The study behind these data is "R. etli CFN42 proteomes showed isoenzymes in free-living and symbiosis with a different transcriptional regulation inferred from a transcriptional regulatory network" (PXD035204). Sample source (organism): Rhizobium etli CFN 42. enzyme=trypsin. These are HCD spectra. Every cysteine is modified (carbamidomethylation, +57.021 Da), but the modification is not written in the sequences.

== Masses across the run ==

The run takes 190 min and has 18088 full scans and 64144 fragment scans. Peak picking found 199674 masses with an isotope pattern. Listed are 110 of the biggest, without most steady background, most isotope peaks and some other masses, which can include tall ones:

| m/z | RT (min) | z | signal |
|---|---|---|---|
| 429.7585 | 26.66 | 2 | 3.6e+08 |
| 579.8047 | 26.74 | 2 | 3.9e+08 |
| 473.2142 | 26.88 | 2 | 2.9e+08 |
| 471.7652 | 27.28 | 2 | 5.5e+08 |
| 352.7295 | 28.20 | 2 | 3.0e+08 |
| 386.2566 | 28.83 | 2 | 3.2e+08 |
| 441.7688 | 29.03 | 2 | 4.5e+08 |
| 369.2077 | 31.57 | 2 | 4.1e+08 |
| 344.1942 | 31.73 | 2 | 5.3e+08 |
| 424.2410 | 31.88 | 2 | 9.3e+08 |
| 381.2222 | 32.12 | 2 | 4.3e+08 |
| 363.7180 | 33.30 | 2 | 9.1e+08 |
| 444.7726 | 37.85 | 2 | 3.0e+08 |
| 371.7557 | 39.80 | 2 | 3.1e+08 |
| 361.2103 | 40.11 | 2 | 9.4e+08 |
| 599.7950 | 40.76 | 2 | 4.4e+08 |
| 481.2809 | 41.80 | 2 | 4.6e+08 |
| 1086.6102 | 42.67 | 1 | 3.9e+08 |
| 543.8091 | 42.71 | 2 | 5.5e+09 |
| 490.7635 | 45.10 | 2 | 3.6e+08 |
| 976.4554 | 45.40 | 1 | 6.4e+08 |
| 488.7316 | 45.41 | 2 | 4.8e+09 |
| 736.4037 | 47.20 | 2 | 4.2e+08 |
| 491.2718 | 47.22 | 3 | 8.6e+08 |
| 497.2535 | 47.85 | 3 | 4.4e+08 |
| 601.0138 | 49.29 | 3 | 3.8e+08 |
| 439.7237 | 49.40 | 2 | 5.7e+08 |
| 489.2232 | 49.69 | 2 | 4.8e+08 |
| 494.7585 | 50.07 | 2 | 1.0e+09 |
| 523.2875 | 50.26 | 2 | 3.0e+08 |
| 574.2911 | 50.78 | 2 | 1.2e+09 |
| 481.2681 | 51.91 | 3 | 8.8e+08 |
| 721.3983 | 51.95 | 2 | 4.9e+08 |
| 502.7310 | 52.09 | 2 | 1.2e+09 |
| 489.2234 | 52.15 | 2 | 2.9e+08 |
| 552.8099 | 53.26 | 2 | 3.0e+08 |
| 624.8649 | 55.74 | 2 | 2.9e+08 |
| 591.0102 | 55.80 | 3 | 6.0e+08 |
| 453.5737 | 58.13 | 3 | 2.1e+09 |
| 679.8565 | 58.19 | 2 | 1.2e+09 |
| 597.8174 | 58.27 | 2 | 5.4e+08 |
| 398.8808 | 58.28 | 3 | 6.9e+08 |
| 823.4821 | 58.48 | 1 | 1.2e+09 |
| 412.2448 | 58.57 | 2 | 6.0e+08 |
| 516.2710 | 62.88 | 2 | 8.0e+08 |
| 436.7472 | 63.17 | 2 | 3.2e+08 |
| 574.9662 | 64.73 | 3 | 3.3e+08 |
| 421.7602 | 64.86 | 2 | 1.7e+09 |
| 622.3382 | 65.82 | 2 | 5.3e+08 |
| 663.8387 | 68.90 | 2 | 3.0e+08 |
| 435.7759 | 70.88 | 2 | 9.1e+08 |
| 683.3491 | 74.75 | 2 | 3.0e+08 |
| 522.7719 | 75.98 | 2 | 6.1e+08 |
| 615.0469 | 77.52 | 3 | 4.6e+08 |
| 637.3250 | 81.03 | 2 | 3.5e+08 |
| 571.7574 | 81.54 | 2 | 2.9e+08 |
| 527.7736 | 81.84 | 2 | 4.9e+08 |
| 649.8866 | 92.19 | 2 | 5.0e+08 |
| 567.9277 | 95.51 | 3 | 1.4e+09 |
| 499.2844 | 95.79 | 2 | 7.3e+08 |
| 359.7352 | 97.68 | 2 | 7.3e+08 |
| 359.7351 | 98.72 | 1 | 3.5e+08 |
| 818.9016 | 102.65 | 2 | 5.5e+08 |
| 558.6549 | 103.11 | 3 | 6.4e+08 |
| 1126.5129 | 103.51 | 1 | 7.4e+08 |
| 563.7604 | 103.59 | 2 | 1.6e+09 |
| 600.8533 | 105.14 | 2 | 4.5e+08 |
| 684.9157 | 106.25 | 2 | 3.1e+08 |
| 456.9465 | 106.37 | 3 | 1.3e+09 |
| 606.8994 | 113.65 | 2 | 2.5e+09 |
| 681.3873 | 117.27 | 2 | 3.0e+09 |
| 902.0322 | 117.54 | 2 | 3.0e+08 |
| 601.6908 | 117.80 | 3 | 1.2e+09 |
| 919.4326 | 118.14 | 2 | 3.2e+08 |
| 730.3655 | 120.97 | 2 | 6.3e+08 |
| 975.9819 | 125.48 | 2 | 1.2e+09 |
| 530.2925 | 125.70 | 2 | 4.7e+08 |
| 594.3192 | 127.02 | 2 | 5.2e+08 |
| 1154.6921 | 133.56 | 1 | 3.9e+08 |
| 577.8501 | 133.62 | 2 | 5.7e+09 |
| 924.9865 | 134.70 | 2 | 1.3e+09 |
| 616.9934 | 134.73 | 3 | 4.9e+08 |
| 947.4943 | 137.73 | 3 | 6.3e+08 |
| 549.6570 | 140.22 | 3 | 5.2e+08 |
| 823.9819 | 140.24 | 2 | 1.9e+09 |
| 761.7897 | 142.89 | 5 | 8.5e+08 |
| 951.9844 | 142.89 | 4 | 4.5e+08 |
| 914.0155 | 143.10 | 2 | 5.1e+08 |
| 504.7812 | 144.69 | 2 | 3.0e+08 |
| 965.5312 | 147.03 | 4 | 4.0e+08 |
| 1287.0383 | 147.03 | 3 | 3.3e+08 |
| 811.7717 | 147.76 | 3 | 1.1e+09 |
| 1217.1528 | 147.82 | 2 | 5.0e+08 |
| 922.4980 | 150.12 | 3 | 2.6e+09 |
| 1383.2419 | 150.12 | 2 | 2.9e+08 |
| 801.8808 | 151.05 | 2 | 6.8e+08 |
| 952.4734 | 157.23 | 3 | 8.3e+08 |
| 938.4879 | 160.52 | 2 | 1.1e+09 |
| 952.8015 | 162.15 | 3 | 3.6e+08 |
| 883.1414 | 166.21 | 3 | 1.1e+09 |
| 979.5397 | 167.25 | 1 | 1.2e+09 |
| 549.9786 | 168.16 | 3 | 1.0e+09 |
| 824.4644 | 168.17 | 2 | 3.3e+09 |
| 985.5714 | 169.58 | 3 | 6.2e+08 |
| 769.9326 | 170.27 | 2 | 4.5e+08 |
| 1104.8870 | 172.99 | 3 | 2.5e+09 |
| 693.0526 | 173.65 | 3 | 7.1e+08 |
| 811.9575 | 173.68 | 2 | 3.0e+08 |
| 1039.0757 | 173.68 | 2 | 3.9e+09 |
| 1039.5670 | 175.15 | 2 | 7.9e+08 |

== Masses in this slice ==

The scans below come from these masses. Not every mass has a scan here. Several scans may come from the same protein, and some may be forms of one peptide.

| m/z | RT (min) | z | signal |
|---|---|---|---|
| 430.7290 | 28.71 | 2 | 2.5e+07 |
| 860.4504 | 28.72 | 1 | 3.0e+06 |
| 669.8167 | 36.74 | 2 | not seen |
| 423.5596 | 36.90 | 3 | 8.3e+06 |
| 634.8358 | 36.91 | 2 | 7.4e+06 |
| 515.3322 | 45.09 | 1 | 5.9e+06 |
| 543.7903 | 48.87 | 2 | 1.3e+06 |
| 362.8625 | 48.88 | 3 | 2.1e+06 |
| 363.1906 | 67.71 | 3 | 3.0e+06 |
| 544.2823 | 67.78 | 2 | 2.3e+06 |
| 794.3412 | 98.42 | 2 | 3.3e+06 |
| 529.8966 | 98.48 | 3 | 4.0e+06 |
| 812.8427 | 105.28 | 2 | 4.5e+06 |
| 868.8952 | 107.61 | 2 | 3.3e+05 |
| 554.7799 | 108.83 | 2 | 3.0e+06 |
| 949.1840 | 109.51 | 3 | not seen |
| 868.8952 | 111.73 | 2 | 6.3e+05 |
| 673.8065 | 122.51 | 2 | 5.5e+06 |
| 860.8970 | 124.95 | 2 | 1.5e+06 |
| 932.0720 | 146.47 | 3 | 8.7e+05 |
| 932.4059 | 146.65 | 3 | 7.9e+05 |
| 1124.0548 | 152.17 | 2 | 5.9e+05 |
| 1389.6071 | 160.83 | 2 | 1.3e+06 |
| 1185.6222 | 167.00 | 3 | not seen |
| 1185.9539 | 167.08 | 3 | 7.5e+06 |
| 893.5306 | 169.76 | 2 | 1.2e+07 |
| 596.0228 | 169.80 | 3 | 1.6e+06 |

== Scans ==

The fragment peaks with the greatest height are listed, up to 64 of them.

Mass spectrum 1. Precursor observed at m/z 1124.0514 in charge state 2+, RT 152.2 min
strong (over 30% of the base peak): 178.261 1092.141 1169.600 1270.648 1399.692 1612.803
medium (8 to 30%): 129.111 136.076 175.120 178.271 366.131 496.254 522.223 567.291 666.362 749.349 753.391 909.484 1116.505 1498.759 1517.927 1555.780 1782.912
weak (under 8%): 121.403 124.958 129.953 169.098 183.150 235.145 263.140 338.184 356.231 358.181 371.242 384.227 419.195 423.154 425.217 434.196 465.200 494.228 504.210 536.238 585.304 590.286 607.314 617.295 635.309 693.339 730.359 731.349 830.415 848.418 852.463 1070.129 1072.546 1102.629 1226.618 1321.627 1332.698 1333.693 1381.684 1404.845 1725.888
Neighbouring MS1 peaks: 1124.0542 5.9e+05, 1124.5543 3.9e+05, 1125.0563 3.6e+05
Peptide call: SDYVGLGGVETPYGVSVAASYR, 0.99
From: LPS-assembly protein LptD (lptD, Q2KA81)
Annotation:
1169.600: y11
1399.692: y13
1612.803: y16
1270.648: y12
136.076: immonium Y
753.391: y7
366.131: b3
1555.780: y15
567.291: y5
1782.912: y18
175.120: y1
666.362: y6
909.484: y9
496.254: y4
1498.759: y14
522.223: b5
749.349: b8
425.217: y3
504.210: b5-H2O
235.145: int(YV-CO)
635.309: b6
494.228: a5
1381.684: y13-H2O
607.314: a6
1072.546: y10
338.184: y2
585.304: y11++
617.295: b6-H2O
465.200: b4
263.140: int(YV)
419.195: int(TPYG)
830.415: b9-H2O
852.463: y8
1725.888: y17
848.418: b9

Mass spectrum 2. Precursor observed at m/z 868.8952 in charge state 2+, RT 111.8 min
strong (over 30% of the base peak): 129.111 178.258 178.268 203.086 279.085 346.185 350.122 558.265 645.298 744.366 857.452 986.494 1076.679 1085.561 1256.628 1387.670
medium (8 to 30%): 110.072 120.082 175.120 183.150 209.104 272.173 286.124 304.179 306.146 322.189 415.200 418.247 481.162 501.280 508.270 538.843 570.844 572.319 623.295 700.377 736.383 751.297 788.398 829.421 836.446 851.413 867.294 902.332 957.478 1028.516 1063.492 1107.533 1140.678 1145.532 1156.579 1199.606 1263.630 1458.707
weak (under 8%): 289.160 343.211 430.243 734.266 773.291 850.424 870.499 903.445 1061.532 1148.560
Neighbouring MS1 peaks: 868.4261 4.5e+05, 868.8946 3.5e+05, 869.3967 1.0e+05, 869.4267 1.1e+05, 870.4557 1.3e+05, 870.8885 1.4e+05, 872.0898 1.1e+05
Peptide call: M[Oxidation]MAMGNVELVSPDGNR, 0.55; MM[Oxidation]AMGNVELVSPDGNR, 0.45
From: LPS-assembly protein LptD (lptD, Q2KA81)
Annotation (top candidate):
645.298: y6
1256.628: y12
986.494: y9
350.122: b3
1387.670: y13
346.185: y3
279.085: b2
558.265: y5
857.452: y8
744.366: y7
203.086: int(MA)
1085.561: y10
1458.707: y14
175.120: y1
1199.606: y11
751.297: b7
286.124: b3-CH4SO
481.162: b4
289.160: y2
734.266: b7-NH3

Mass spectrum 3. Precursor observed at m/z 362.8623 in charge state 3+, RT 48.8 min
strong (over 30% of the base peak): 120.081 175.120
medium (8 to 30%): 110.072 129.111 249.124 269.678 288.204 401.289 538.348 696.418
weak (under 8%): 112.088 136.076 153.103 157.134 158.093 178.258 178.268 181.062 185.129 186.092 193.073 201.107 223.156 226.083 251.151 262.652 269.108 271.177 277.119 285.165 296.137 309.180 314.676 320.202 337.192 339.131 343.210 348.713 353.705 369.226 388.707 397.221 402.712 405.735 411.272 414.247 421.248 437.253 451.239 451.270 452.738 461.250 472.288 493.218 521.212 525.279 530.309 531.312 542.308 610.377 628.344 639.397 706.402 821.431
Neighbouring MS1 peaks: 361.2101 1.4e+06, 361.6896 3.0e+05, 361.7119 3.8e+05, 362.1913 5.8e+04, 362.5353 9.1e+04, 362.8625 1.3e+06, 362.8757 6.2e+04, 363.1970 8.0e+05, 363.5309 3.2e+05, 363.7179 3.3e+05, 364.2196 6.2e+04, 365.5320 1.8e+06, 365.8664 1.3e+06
Peptide call: FENGTHILR, 0.99
From: LPS-assembly protein LptD (lptD, Q2KA81)
Annotation:
120.081: immonium F
175.120: y1
401.289: y3
288.204: y2
538.348: y4
269.678: y4++
110.072: immonium H
249.124: a2
696.418: y6
397.221: y7-NH3++
461.250: y8-H2O++
348.713: y6++
639.397: y5
158.093: y1-NH3
320.202: y5++
223.156: int(HI-CO)
405.735: y7++
271.177: y2-NH3
251.151: int(HI)
277.119: b2
296.137: int(GTH)
112.088: immonium R-NH3

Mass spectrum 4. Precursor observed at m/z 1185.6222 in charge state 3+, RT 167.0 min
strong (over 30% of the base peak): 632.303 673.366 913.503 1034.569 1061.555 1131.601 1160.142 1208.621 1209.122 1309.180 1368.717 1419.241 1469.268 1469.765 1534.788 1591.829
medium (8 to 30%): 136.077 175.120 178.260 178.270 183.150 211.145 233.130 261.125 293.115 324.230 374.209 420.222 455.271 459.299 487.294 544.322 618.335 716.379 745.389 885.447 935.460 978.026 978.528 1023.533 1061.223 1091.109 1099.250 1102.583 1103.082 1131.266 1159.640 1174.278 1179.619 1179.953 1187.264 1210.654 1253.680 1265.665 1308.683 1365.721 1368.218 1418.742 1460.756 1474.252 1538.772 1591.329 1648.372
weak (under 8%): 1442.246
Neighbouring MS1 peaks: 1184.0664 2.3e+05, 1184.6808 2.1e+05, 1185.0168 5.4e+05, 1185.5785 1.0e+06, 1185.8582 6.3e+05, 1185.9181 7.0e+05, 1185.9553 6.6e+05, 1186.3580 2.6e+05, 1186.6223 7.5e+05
Peptide call: YPILMTTDNSTHILEPIVQIYARPDEQLAGR, 0.99
From: LPS-assembly protein LptD (lptD, Q2KA81)
Annotation:
1469.765: y26++ M+1
1419.241: y25++ M+1
913.503: y16++
1160.142: y20++ M+1
1131.601: b20-H2O++
673.366: y6
1034.569: y18++
1061.555: y28+++ M+1
1368.717: y24++ M+1
1591.829: y28++ M+1
1469.268: y26++
1534.788: y27++
261.125: b2
374.209: b3
1179.953: parent-NH3+++
487.294: b4
324.230: int(PIL)
1159.640: y20++
1091.109: y19++
1418.742: y25++
136.077: immonium Y
175.120: y1
1253.680: y22++
233.130: a2
459.299: a4
978.528: y17++ M+1
1368.218: y24++
1591.329: y28++
211.145: int(PI)
978.026: y17++
1023.533: y9-H2O
1061.223: y28+++
618.335: b5
1131.266: y30+++
1460.756: y26-NH3++
885.447: y8
1179.619: parent-H2O+++
183.150: int(PI-CO)
935.460: b8
544.322: y5
455.271: int(PILM)

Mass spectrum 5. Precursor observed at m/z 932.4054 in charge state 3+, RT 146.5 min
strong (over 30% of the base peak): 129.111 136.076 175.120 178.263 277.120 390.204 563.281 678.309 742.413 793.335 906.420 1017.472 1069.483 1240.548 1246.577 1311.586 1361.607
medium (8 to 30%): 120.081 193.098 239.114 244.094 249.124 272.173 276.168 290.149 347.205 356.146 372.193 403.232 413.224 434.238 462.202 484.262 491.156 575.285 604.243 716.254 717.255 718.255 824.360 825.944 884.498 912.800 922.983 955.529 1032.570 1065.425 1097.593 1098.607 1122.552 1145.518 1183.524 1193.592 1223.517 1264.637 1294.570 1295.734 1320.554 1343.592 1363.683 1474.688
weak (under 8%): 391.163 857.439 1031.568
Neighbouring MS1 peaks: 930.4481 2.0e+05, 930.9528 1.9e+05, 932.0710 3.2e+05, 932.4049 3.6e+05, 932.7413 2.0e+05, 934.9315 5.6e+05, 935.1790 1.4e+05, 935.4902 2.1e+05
Peptide call: GDAFALNM[Oxidation]NDPTGYAGNYLDDESATR at M+1, 0.99
From: LPS-assembly protein LptD (lptD, Q2KA81)
Annotation:
906.420: y8
1240.548: y11
793.335: y7
136.076: immonium Y
1069.483: y9
175.120: y1
1311.586: y12
678.309: y6
563.281: y5
244.094: b3
434.238: y4
1183.524: y10
120.081: immonium F
462.202: b5
290.149: int(AFA)
1223.517: y11-NH3
491.156: int(NM[Oxidation]ND)
575.285: b6
1320.554: b13
276.168: y2
347.205: y3
1294.570: y12-NH3
391.163: b4

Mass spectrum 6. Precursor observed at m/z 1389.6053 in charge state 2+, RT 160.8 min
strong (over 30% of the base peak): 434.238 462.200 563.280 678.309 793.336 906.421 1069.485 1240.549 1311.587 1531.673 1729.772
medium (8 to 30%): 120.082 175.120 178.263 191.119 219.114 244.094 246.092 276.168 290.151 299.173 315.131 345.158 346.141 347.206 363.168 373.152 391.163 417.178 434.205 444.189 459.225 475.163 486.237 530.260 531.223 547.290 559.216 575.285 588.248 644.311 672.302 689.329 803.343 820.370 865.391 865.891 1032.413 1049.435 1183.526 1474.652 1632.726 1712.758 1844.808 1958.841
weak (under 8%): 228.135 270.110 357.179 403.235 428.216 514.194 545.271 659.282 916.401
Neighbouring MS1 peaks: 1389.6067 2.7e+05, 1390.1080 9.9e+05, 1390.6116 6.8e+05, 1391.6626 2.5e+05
Peptide call: GDAFALNMNDPTGYAGNYLDDESATR, 0.99
From: LPS-assembly protein LptD (lptD, Q2KA81)
Annotation:
1729.772: y16
1311.587: y12
1240.549: y11
678.309: y6
563.280: y5
793.336: y7
1531.673: y14
906.421: y8
462.200: b5
434.238: y4
1069.485: y9
672.302: b7-NH3
290.151: int(AFA)
244.094: b3
1474.652: y13
175.120: y1
434.205: a5
575.285: b6
1183.526: y10
391.163: b4
276.168: y2
820.370: b8
219.114: int(AF)
475.163: int(NMND)
547.290: a6
120.082: immonium F
803.343: b8-NH3
865.891: y16++ M+1
347.206: y3
373.152: b4-H2O
191.119: int(AF-CO)
689.329: b7
444.189: b5-H2O
865.391: y16++
1844.808: y17
1032.413: b10-NH3
1958.841: y18
1712.758: y16-NH3
363.168: a4
1632.726: y15
299.173: int(ALN)
1049.435: b10
246.092: int(NM)
228.135: int(LN)
403.235: int(AFAL)
545.271: y5-H2O
916.401: b9-H2O

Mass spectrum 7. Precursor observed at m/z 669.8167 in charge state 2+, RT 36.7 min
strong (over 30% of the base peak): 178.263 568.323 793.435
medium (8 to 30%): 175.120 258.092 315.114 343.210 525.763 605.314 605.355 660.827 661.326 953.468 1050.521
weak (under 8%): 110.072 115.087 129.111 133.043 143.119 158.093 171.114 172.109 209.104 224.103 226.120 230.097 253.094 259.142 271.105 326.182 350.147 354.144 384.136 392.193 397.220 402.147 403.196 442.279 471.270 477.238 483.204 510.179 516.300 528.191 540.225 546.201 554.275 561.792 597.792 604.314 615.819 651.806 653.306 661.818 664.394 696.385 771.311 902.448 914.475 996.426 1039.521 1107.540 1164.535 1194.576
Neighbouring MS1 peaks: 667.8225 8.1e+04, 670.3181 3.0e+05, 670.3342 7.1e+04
Peptide call: GSSGPCPQPGAPAR, 0.99
From: Probable transcriptional regulator protein, LacI family (RHE_PC00100, Q2K1E6)
Annotation:
793.435: y8
568.323: y6
175.120: y1
343.210: y3
525.763: y10++
1050.521: y10
258.092: int(PC)
953.468: y9
315.114: int(GPC)
597.792: y12++
528.191: b6-H2O
554.275: y11++
1107.540: y11
471.270: y5
271.105: b4-H2O
546.201: b6
771.311: b8
226.120: int(PQ)
402.147: int(SGPC)
696.385: y7
996.426: b11
397.220: y8++
230.097: int(PC-CO)
133.043: immonium C(cam)
477.238: y9++
483.204: int(PCPQ)
1194.576: y12
158.093: y1-NH3
326.182: y3-NH3

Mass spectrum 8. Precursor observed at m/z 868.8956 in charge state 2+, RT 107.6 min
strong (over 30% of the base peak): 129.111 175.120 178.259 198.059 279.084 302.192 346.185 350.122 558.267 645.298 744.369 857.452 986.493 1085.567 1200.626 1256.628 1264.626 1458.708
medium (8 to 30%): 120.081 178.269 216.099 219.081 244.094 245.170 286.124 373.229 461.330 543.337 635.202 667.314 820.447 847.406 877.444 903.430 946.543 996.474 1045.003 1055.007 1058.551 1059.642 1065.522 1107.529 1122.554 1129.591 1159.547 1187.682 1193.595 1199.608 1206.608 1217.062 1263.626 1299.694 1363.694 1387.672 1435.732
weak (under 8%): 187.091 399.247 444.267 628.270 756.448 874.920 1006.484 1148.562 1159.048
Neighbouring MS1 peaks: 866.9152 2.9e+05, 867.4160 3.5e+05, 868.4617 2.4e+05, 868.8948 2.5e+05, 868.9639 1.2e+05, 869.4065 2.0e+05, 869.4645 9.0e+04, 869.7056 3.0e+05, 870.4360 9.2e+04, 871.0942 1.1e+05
Peptide call: MM[Oxidation]AMGNVELVSPDGNR, 0.65; M[Oxidation]MAMGNVELVSPDGNR, 0.35
From: LPS-assembly protein LptD (lptD, Q2KA81)
Annotation (top candidate):
645.298: y6
986.493: y9
1256.628: y12
350.122: b3
346.185: y3
1458.708: y14
857.452: y8
558.267: y5
744.369: y7
279.084: b2
175.120: y1
1085.567: y10
1199.608: y11
1387.672: y13
286.124: b3-CH4SO
635.202: b6-NH3
219.081: int(M[Oxidation]A)
628.270: y6-NH3

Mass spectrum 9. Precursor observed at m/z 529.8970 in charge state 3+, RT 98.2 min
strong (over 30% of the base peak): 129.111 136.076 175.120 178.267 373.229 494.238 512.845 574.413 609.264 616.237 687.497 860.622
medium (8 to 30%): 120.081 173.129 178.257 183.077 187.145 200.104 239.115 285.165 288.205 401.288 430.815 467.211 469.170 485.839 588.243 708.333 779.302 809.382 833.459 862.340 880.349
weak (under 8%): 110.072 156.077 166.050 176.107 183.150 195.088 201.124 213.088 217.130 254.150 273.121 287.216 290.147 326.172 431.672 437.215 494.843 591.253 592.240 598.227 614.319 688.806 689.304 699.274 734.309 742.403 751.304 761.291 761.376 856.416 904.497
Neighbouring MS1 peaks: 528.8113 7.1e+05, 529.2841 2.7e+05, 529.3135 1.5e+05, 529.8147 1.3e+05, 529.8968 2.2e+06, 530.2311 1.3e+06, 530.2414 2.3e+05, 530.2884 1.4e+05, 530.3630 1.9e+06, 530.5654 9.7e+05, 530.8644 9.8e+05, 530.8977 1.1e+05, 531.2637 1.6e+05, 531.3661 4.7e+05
Peptide call: THDDFYTVDGFDR, 0.99
From: LPS-assembly protein LptD (lptD, Q2KA81)
Annotation:
609.264: y5
494.238: y4
175.120: y1
616.237: b5
136.076: immonium Y
862.340: b7-H2O
708.333: y6
779.302: b6
809.382: y7
120.081: immonium F
239.115: b2
469.170: b4
880.349: b7
588.243: a5
173.129: int(TV-CO)
437.215: y3
110.072: immonium H
761.291: b6-H2O
290.147: y2
431.672: b7-H2O++
591.253: y5-H2O
598.227: b5-H2O
751.304: a6
273.121: y2-NH3
592.240: y5-NH3
201.124: int(TV)

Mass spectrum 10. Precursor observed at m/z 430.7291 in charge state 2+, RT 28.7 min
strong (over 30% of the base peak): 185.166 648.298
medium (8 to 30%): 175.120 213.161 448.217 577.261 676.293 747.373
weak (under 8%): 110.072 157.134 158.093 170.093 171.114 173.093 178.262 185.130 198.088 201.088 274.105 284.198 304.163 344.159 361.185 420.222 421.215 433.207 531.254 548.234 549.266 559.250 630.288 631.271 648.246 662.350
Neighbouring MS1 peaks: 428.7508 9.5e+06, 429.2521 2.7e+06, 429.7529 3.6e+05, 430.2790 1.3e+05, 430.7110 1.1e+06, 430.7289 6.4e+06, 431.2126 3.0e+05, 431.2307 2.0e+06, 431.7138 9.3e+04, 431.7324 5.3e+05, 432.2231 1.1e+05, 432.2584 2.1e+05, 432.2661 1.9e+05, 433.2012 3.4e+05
Peptide call: IVAESGER, 0.99
From: LPS-assembly protein LptD (lptD, Q2KA81)
Annotation:
648.298: y6
185.166: a2
747.373: y7
448.217: y4
213.161: b2
577.261: y5
175.120: y1
631.271: y6-NH3
630.288: y6-H2O
304.163: y2
361.185: y3
559.250: y5-H2O
158.093: y1-NH3
284.198: b3
201.088: int(AE)
344.159: y3-NH3
173.093: int(AE-CO)
171.114: int(VA)
274.105: int(ESG)

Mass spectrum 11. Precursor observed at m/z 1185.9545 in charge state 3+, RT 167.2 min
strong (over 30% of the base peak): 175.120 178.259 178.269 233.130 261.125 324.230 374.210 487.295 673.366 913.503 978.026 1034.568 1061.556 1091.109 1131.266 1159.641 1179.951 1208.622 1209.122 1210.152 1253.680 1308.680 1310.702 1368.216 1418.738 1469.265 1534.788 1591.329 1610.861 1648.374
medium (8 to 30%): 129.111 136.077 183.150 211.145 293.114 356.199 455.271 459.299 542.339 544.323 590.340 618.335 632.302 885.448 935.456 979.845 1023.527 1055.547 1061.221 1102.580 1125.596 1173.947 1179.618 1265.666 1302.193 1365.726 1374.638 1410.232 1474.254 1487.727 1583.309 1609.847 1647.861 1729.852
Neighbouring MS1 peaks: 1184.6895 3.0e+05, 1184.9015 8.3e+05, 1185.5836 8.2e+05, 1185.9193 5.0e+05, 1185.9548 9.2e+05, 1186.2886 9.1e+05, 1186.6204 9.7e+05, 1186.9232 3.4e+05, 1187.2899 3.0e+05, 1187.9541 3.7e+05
Peptide call: YPILMTTDNSTHILEPIVQIYARPDEQLAGR at M+1, 0.98
From: LPS-assembly protein LptD (lptD, Q2KA81)
Annotation:
913.503: y16++
1469.265: y26++
1034.568: y18++
673.366: y6
1310.702: y23++
1179.951: parent-NH3+++
1061.556: y28+++ M+1
1534.788: y27++
1159.641: y20++
261.125: b2
374.210: b3
1091.109: y19++
1418.738: y25++
487.295: b4
1368.216: y24++
324.230: int(PIL)
1648.374: y29++ M+1
1253.680: y22++
233.130: a2
1591.329: y28++
1131.266: y30+++
978.026: y17++
175.120: y1
1061.221: y28+++
136.077: immonium Y
1179.618: parent-H2O+++
459.299: a4
211.145: int(PI)
618.335: b5
183.150: int(PI-CO)
544.323: y5
455.271: int(PILM)
885.448: y8
1647.861: y29++
1487.727: b13
1374.638: b12
935.456: b8
590.340: a5
1729.852: b15
1410.232: y25-NH3++
356.199: b3-H2O
1302.193: y23-NH3++

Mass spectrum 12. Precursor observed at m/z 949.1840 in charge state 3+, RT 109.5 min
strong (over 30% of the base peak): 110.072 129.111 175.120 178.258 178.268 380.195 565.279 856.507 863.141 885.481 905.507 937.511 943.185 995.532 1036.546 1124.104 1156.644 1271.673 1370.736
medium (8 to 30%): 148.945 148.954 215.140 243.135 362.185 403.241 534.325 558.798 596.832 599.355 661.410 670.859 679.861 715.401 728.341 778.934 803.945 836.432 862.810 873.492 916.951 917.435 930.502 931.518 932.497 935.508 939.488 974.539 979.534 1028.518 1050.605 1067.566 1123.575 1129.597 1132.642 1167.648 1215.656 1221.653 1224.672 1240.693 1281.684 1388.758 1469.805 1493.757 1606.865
Peptide call: ELLSRPPQDRPTAIAAASDQQAIGALR, 0.90
From: Probable transcriptional regulator protein, LacI family (RHE_PC00100, Q2K1E6)
Annotation:
175.120: y1
1271.673: y13
1124.104: y22++
885.481: b17-H2O++
943.185: parent-H2O+++
856.507: y8
995.532: b19++
1036.546: b9
905.507: y18++
596.832: b10++
215.140: a2
599.355: b5
1123.575: b21++
1215.656: b23++
778.934: y16++
1129.597: y11
243.135: b2

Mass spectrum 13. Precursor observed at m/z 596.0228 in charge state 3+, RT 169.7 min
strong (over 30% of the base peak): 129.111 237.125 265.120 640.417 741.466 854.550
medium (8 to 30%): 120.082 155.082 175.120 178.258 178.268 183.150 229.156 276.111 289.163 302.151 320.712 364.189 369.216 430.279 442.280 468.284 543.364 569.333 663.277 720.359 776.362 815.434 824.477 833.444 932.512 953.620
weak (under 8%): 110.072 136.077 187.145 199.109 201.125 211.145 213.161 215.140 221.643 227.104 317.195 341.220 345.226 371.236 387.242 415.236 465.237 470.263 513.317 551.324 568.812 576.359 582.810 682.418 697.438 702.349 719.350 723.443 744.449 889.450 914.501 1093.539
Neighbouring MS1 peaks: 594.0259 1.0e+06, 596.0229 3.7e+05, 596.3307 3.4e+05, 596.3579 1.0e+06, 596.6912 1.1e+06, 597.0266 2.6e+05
Peptide call: TYVTPTGLVITPLLAAR, 0.99
From: LPS-assembly protein LptD (lptD, Q2KA81)
Annotation:
640.417: y6
854.550: y8
741.466: y7
237.125: a2
265.120: b2
320.712: y6++
833.444: b8
953.620: y9
932.512: b9
430.279: y4
175.120: y1
720.359: b7
468.284: int(PTGLV)
815.434: b8-H2O
369.216: int(PTGL)
543.364: y5
183.150: int(PL-CO)
364.189: b3
371.236: y7++
201.125: int(VT)
211.145: int(PL)
914.501: b9-H2O
317.195: y3
215.140: int(IT)
199.109: int(TP)
136.077: immonium Y
702.349: b7-H2O
187.145: int(IT-CO)
465.237: b4
213.161: int(LV)

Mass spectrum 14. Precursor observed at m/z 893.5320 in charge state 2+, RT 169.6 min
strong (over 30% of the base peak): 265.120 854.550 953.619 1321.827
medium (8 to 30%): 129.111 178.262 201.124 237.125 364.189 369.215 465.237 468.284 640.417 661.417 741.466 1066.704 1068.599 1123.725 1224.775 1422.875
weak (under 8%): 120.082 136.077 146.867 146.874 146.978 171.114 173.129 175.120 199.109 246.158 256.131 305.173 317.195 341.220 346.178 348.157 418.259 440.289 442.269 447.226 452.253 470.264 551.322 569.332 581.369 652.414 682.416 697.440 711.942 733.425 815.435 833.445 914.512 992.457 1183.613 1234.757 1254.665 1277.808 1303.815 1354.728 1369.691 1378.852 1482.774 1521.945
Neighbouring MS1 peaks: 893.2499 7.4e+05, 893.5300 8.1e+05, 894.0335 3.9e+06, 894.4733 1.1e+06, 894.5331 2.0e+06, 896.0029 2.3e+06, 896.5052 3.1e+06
Same neutral mass as scan 13, at another charge and at about the same time. Shared peaks include scan 13's b4, b8, y1, y3, y6, y7, y8 and y9.
Peptide call: TYVTPTGLVITPLLAAR, 0.99
From: LPS-assembly protein LptD (lptD, Q2KA81)
Annotation:
1321.827: y13
854.550: y8
953.619: y9
265.120: b2
237.125: a2
741.466: y7
1123.725: y11
1422.875: y14
364.189: b3
640.417: y6
661.417: y13++
201.124: int(VT)
1224.775: y12
465.237: b4
1066.704: y10
369.215: int(PTGL)
468.284: int(PTGLV)
711.942: y14++
1521.945: y15
447.226: b4-H2O
199.109: int(TP)
175.120: y1
256.131: int(PTG)
1303.815: y13-H2O
171.114: int(GL)
581.369: int(PTGLVI)
346.178: b3-H2O
136.077: immonium Y
815.435: b8-H2O
317.195: y3
833.445: b8
173.129: int(VT-CO)
246.158: y2
652.414: y13-H2O++

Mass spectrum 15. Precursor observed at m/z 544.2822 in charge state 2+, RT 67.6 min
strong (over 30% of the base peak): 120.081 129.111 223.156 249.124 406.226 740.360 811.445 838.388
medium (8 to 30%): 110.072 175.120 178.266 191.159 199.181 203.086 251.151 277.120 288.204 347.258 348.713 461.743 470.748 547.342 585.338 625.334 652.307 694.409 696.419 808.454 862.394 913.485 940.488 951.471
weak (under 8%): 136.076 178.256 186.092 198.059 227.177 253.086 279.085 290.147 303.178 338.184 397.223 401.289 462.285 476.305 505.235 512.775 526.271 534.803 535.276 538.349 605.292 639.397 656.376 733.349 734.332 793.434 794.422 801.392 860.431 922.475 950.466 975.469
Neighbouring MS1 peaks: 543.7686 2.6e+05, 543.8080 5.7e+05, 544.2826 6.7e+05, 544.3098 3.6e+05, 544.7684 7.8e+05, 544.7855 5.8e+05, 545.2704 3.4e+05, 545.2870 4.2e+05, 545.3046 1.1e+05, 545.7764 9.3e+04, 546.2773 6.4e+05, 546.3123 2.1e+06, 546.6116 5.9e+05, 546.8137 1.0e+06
Compared with scan 3, this peptide measures about 0.98 Da heavier. Shared peaks include scan 3's b2, y1, y2, y3, y4, y5, y6 and y6++. Moved by the same mass, divided by the ion's charge: scan 3's y7++ to 406.226.
Peptide call: FEN[Deamidated]GTHILR, 0.99
From: LPS-assembly protein LptD (lptD, Q2KA81)
Annotation:
811.445: y7
249.124: a2
120.081: immonium F
223.156: int(HI-CO)
406.226: y7++
251.151: int(HI)
175.120: y1
940.488: y8
277.120: b2
696.419: y6
461.743: y8-H2O++
288.204: y2
110.072: immonium H
199.181: int(IL-CO)
348.713: y6++
470.748: y8++
538.349: y4
401.289: y3
397.223: y7-H2O++
227.177: int(IL)
535.276: parent-H2O++
794.422: y7-NH3
793.434: y7-H2O
639.397: y5
922.475: y8-H2O

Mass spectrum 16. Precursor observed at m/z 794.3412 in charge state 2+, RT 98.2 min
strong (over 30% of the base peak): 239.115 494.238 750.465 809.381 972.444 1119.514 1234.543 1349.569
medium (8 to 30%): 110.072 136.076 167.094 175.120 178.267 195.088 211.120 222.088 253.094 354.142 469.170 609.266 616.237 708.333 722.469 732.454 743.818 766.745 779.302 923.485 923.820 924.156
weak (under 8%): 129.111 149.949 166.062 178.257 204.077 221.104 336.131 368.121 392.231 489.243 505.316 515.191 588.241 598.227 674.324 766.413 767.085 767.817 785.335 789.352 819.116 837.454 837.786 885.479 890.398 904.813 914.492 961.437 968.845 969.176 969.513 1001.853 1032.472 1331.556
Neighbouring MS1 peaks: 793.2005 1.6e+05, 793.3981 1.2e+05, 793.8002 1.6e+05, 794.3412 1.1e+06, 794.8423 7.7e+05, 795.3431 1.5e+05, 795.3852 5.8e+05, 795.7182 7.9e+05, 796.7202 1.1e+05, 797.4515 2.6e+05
The same neutral mass as scan 9, at another charge and at about the same time. The peaks in common include scan 9's b4, b5, b6, y1, y4, y5, y6 and y7.
Peptide call: THDDFYTVDGFDR, 0.99
From: LPS-assembly protein LptD (lptD, Q2KA81)
Annotation:
1349.569: y11
239.115: b2
494.238: y4
972.444: y8
1234.543: y10
1119.514: y9
809.381: y7
175.120: y1
743.818: y12++
469.170: b4
354.142: b3
136.076: immonium Y
609.266: y5
110.072: immonium H
616.237: b5
708.333: y6
211.120: a2
779.302: b6
253.094: int(HD)
588.241: a5
368.121: int(HDD)
1331.556: y11-H2O
336.131: b3-H2O
221.104: b2-H2O
598.227: b5-H2O
785.335: parent-H2O++
515.191: int(HDDF)

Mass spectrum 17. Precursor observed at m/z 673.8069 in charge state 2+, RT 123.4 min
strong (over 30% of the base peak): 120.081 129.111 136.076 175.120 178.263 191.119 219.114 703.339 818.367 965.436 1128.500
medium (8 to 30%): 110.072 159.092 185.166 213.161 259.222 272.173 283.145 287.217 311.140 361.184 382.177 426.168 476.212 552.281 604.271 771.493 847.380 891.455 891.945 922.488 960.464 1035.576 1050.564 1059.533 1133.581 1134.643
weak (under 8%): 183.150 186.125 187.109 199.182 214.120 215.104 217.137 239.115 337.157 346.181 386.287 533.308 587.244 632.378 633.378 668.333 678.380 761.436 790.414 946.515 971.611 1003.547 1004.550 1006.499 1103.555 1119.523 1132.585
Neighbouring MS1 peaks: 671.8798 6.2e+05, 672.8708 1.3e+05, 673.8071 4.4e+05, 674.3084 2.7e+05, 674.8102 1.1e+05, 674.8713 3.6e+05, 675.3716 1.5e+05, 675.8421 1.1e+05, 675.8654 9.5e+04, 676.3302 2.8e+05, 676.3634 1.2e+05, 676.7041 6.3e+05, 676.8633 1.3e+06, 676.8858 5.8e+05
Peptide call: AFYFDVQDADR, 0.99
From: LPS-assembly protein LptD (lptD, Q2KA81)
Annotation:
965.436: y8
818.367: y7
136.076: immonium Y
1128.500: y9
191.119: a2
175.120: y1
703.339: y6
219.114: b2
120.081: immonium F
283.145: int(FY-CO)
604.271: y5
361.184: y3
476.212: y4
426.168: int(YFD)
382.177: b3
311.140: int(FY)
215.104: int(DV)
587.244: y5-NH3
187.109: int(DV-CO)

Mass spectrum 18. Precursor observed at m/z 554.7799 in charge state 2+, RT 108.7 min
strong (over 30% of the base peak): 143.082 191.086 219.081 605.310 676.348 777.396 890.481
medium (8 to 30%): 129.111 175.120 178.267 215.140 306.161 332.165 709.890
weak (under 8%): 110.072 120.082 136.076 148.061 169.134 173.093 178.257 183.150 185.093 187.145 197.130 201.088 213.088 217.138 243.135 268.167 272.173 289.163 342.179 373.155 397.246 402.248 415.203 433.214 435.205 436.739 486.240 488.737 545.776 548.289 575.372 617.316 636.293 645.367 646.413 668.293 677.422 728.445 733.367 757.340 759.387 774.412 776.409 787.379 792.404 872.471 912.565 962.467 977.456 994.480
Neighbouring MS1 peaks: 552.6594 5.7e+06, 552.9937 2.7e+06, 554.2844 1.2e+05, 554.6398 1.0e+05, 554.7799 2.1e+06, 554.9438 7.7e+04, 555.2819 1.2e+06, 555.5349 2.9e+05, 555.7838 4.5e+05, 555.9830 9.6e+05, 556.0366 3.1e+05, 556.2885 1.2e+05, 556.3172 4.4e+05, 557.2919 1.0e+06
Peptide call: SMLTAGLEMR, 0.99
From: LPS-assembly protein LptD (lptD, Q2KA81)
Annotation:
777.396: y7
890.481: y8
676.348: y6
191.086: a2
605.310: y5
219.081: b2
175.120: y1
215.140: int(LT)
306.161: y2
332.165: b3
872.471: y8-H2O
415.203: b4-H2O
187.145: int(LT-CO)
548.289: y4
435.205: y3
433.214: b4
436.739: y8-H2O++
197.130: int(LT-H2O)
486.240: b5-H2O
243.135: int(LE)
545.776: parent-H2O++
759.387: y7-H2O
173.093: int(TA)

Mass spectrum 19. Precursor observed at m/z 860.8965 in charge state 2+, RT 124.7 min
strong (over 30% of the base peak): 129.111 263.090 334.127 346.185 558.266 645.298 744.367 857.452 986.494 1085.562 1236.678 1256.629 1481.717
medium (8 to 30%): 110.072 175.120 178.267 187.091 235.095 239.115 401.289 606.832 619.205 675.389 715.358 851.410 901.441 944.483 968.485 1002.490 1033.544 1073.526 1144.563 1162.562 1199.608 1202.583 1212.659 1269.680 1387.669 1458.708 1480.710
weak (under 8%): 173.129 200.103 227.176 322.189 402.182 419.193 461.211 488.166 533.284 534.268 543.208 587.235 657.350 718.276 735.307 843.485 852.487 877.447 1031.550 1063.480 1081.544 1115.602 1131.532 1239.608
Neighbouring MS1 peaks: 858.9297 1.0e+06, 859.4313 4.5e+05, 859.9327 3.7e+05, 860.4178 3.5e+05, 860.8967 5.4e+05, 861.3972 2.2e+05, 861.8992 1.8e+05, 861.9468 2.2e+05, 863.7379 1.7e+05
Peptide call: MMAMGNVELVSPDGNR, 0.99
From: LPS-assembly protein LptD (lptD, Q2KA81)
Annotation:
986.494: y9
645.298: y6
1256.629: y12
334.127: b3
346.185: y3
857.452: y8
744.367: y7
558.266: y5
263.090: b2
1085.562: y10
175.120: y1
235.095: a2
1387.669: y13
1199.608: y11
1458.708: y14
619.205: b6-NH3
968.485: y9-H2O
461.211: y4
1239.608: y12-NH3
402.182: int(MGNV)
718.276: b7-NH3
735.307: b7

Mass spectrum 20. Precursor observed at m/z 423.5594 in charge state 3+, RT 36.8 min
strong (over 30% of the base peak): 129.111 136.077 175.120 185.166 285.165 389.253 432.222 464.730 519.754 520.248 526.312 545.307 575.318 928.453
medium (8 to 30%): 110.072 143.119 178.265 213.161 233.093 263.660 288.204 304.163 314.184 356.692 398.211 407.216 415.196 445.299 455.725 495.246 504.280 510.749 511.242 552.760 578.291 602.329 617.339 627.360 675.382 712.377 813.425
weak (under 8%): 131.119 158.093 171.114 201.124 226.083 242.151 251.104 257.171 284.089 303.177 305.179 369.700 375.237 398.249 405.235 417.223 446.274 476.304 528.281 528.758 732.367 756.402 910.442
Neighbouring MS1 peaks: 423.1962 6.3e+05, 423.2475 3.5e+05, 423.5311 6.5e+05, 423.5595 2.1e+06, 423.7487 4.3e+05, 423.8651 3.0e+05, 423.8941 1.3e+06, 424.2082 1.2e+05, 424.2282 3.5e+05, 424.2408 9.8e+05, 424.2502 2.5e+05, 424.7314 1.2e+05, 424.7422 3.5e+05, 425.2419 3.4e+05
Peptide call: VIQN[Deamidated]GETHTIR, 0.99
From: LPS-assembly protein LptD (lptD, Q2KA81)
Annotation:
520.248: y9-NH3++
185.166: a2
519.754: y9-H2O++
175.120: y1
928.453: y8
464.730: y8++
389.253: y3
526.312: y4
627.360: y5
110.072: immonium H
407.216: y7++
314.184: y5++
813.425: y7
213.161: b2
288.204: y2
263.660: y4++
398.211: y7-H2O++
455.725: y8-H2O++
242.151: int(IQ)
158.093: y1-NH3
756.402: y6
305.179: y5-H2O++
369.700: y6-H2O++
910.442: y8-H2O
528.758: y9++

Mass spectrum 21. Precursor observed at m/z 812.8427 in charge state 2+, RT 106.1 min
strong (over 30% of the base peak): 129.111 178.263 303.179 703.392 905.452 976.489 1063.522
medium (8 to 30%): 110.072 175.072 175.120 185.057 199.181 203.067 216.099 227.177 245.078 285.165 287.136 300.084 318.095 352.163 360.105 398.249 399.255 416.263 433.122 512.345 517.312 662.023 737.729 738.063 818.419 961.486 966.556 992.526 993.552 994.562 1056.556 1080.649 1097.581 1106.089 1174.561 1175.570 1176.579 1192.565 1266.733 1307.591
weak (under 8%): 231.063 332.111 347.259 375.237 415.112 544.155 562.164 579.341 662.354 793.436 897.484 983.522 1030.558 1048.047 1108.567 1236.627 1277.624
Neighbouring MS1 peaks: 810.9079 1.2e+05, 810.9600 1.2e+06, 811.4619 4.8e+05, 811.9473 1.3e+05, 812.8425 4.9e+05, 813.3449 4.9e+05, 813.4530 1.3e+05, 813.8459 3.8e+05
Peptide call: DSDDESASDWTIGAR, 0.99
From: LPS-assembly protein LptD (lptD, Q2KA81)
Annotation:
1063.522: y10
905.452: y8
976.489: y9
303.179: y3
703.392: y6
818.419: y7
175.120: y1
416.263: y4
517.312: y5
1192.565: y11
433.122: b4
300.084: b3-H2O
203.067: b2
318.095: b3
245.078: int(DE)
1176.579: y11-H2O M+2
1307.591: y12
175.072: a2
185.057: b2-H2O
1175.570: y11-H2O M+1
360.105: int(DDE)
1174.561: y11-H2O
415.112: b4-H2O
562.164: b5
231.063: int(DD)
332.111: int(DES)
544.155: b5-H2O

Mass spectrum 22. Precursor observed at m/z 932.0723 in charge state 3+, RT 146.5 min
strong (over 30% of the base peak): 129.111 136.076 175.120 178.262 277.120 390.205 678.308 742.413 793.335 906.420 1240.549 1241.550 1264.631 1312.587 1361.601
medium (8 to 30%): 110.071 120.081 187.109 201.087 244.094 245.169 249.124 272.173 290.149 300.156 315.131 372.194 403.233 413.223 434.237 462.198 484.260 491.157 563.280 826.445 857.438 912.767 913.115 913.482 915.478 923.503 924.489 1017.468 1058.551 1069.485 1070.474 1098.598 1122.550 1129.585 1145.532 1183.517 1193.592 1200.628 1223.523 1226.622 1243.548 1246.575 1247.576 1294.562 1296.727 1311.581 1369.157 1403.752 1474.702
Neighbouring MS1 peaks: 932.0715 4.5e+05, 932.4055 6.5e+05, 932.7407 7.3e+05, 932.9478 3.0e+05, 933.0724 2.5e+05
Relative to scan 6, the neutral mass is about 16.00 Da heavier. The peaks in common include scan 6's y5, y6, y7, y8, y9, y10, y11 and y12.
Peptide call: GDAFALNM[Oxidation]NDPTGYAGNYLDDESATR, 0.90
From: LPS-assembly protein LptD (lptD, Q2KA81)
Annotation:
793.335: y7
906.420: y8
136.076: immonium Y
1241.550: y11 M+1
175.120: y1
1240.549: y11
1312.587: y12 M+1
678.308: y6
1069.485: y9
1311.581: y12
244.094: b3
563.280: y5
120.081: immonium F
491.157: int(NM[Oxidation]ND)
434.237: y4
1183.517: y10
1223.523: y11-NH3
1294.562: y12-NH3
462.198: b5
Likely interfering peptide: EFLIDTQCDPEIIDR/2 at m/z 932.45, with b2 277.120, y2 290.149, b3 390.205, y3 403.233, y6 742.413, y7 857.438, y8 1017.468, y9 1145.532, y10 1246.575, y11 1361.601

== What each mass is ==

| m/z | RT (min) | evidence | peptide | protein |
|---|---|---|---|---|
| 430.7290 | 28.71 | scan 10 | IVAESGER | lptD |
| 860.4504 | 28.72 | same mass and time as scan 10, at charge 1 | IVAESGER | lptD |
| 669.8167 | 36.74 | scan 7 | GSSGPCPQPGAPAR | Probable transcriptional regulator protein, LacI family (Q2K1E6) |
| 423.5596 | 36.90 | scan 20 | VIQN[Deamidated]GETHTIR | lptD |
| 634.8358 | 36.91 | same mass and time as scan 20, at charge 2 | VIQN[Deamidated]GETHTIR | lptD |
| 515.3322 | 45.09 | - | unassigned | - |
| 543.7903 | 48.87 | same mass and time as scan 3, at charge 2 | FENGTHILR | lptD |
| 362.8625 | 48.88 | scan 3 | FENGTHILR | lptD |
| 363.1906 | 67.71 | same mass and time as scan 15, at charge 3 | FEN[Deamidated]GTHILR | lptD |
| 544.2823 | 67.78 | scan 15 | FEN[Deamidated]GTHILR | lptD |
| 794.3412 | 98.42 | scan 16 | THDDFYTVDGFDR | lptD |
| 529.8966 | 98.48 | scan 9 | THDDFYTVDGFDR | lptD |
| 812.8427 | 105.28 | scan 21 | DSDDESASDWTIGAR | lptD |
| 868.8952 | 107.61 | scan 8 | MM[Oxidation]AMGNVELVSPDGNR (site uncertain) | lptD |
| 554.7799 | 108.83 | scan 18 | SMLTAGLEMR | lptD |
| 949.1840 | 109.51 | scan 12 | ELLSRPPQDRPTAIAAASDQQAIGALR | Probable transcriptional regulator protein, LacI family (Q2K1E6) |
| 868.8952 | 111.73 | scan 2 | M[Oxidation]MAMGNVELVSPDGNR (site uncertain) | lptD |
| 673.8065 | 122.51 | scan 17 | AFYFDVQDADR | lptD |
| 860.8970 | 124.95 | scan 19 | MMAMGNVELVSPDGNR | lptD |
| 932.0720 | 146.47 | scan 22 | GDAFALNM[Oxidation]NDPTGYAGNYLDDESATR | lptD |
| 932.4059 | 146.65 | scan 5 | GDAFALNM[Oxidation]NDPTGYAGNYLDDESATR at M+1 | lptD |
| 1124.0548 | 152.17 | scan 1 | SDYVGLGGVETPYGVSVAASYR | lptD |
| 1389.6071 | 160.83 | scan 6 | GDAFALNMNDPTGYAGNYLDDESATR | lptD |
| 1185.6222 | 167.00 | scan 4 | YPILMTTDNSTHILEPIVQIYARPDEQLAGR | lptD |
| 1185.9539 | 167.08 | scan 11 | YPILMTTDNSTHILEPIVQIYARPDEQLAGR at M+1 | lptD |
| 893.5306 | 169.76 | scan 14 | TYVTPTGLVITPLLAAR | lptD |
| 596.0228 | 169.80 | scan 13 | TYVTPTGLVITPLLAAR | lptD |

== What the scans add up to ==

- Scans 1, 2, 3, 4, 5, 6, 8, 9, 10, 11, 13, 14, 15, 16, 17, 18, 19, 20, 21 and 22: 12 peptides of LPS-assembly protein LptD (lptD, Q2KA81). These scans cover residues 98-113, 143-150, 186-196, 279-287, 373-383, 425-437, 457-540, 625-646 and 744-758 of its 776 residues.
- Scans 7 and 12: 2 peptides of Probable transcriptional regulator protein, LacI family (RHE_PC00100, Q2K1E6). These scans cover residues 227-253 and 322-335 of its 346 residues.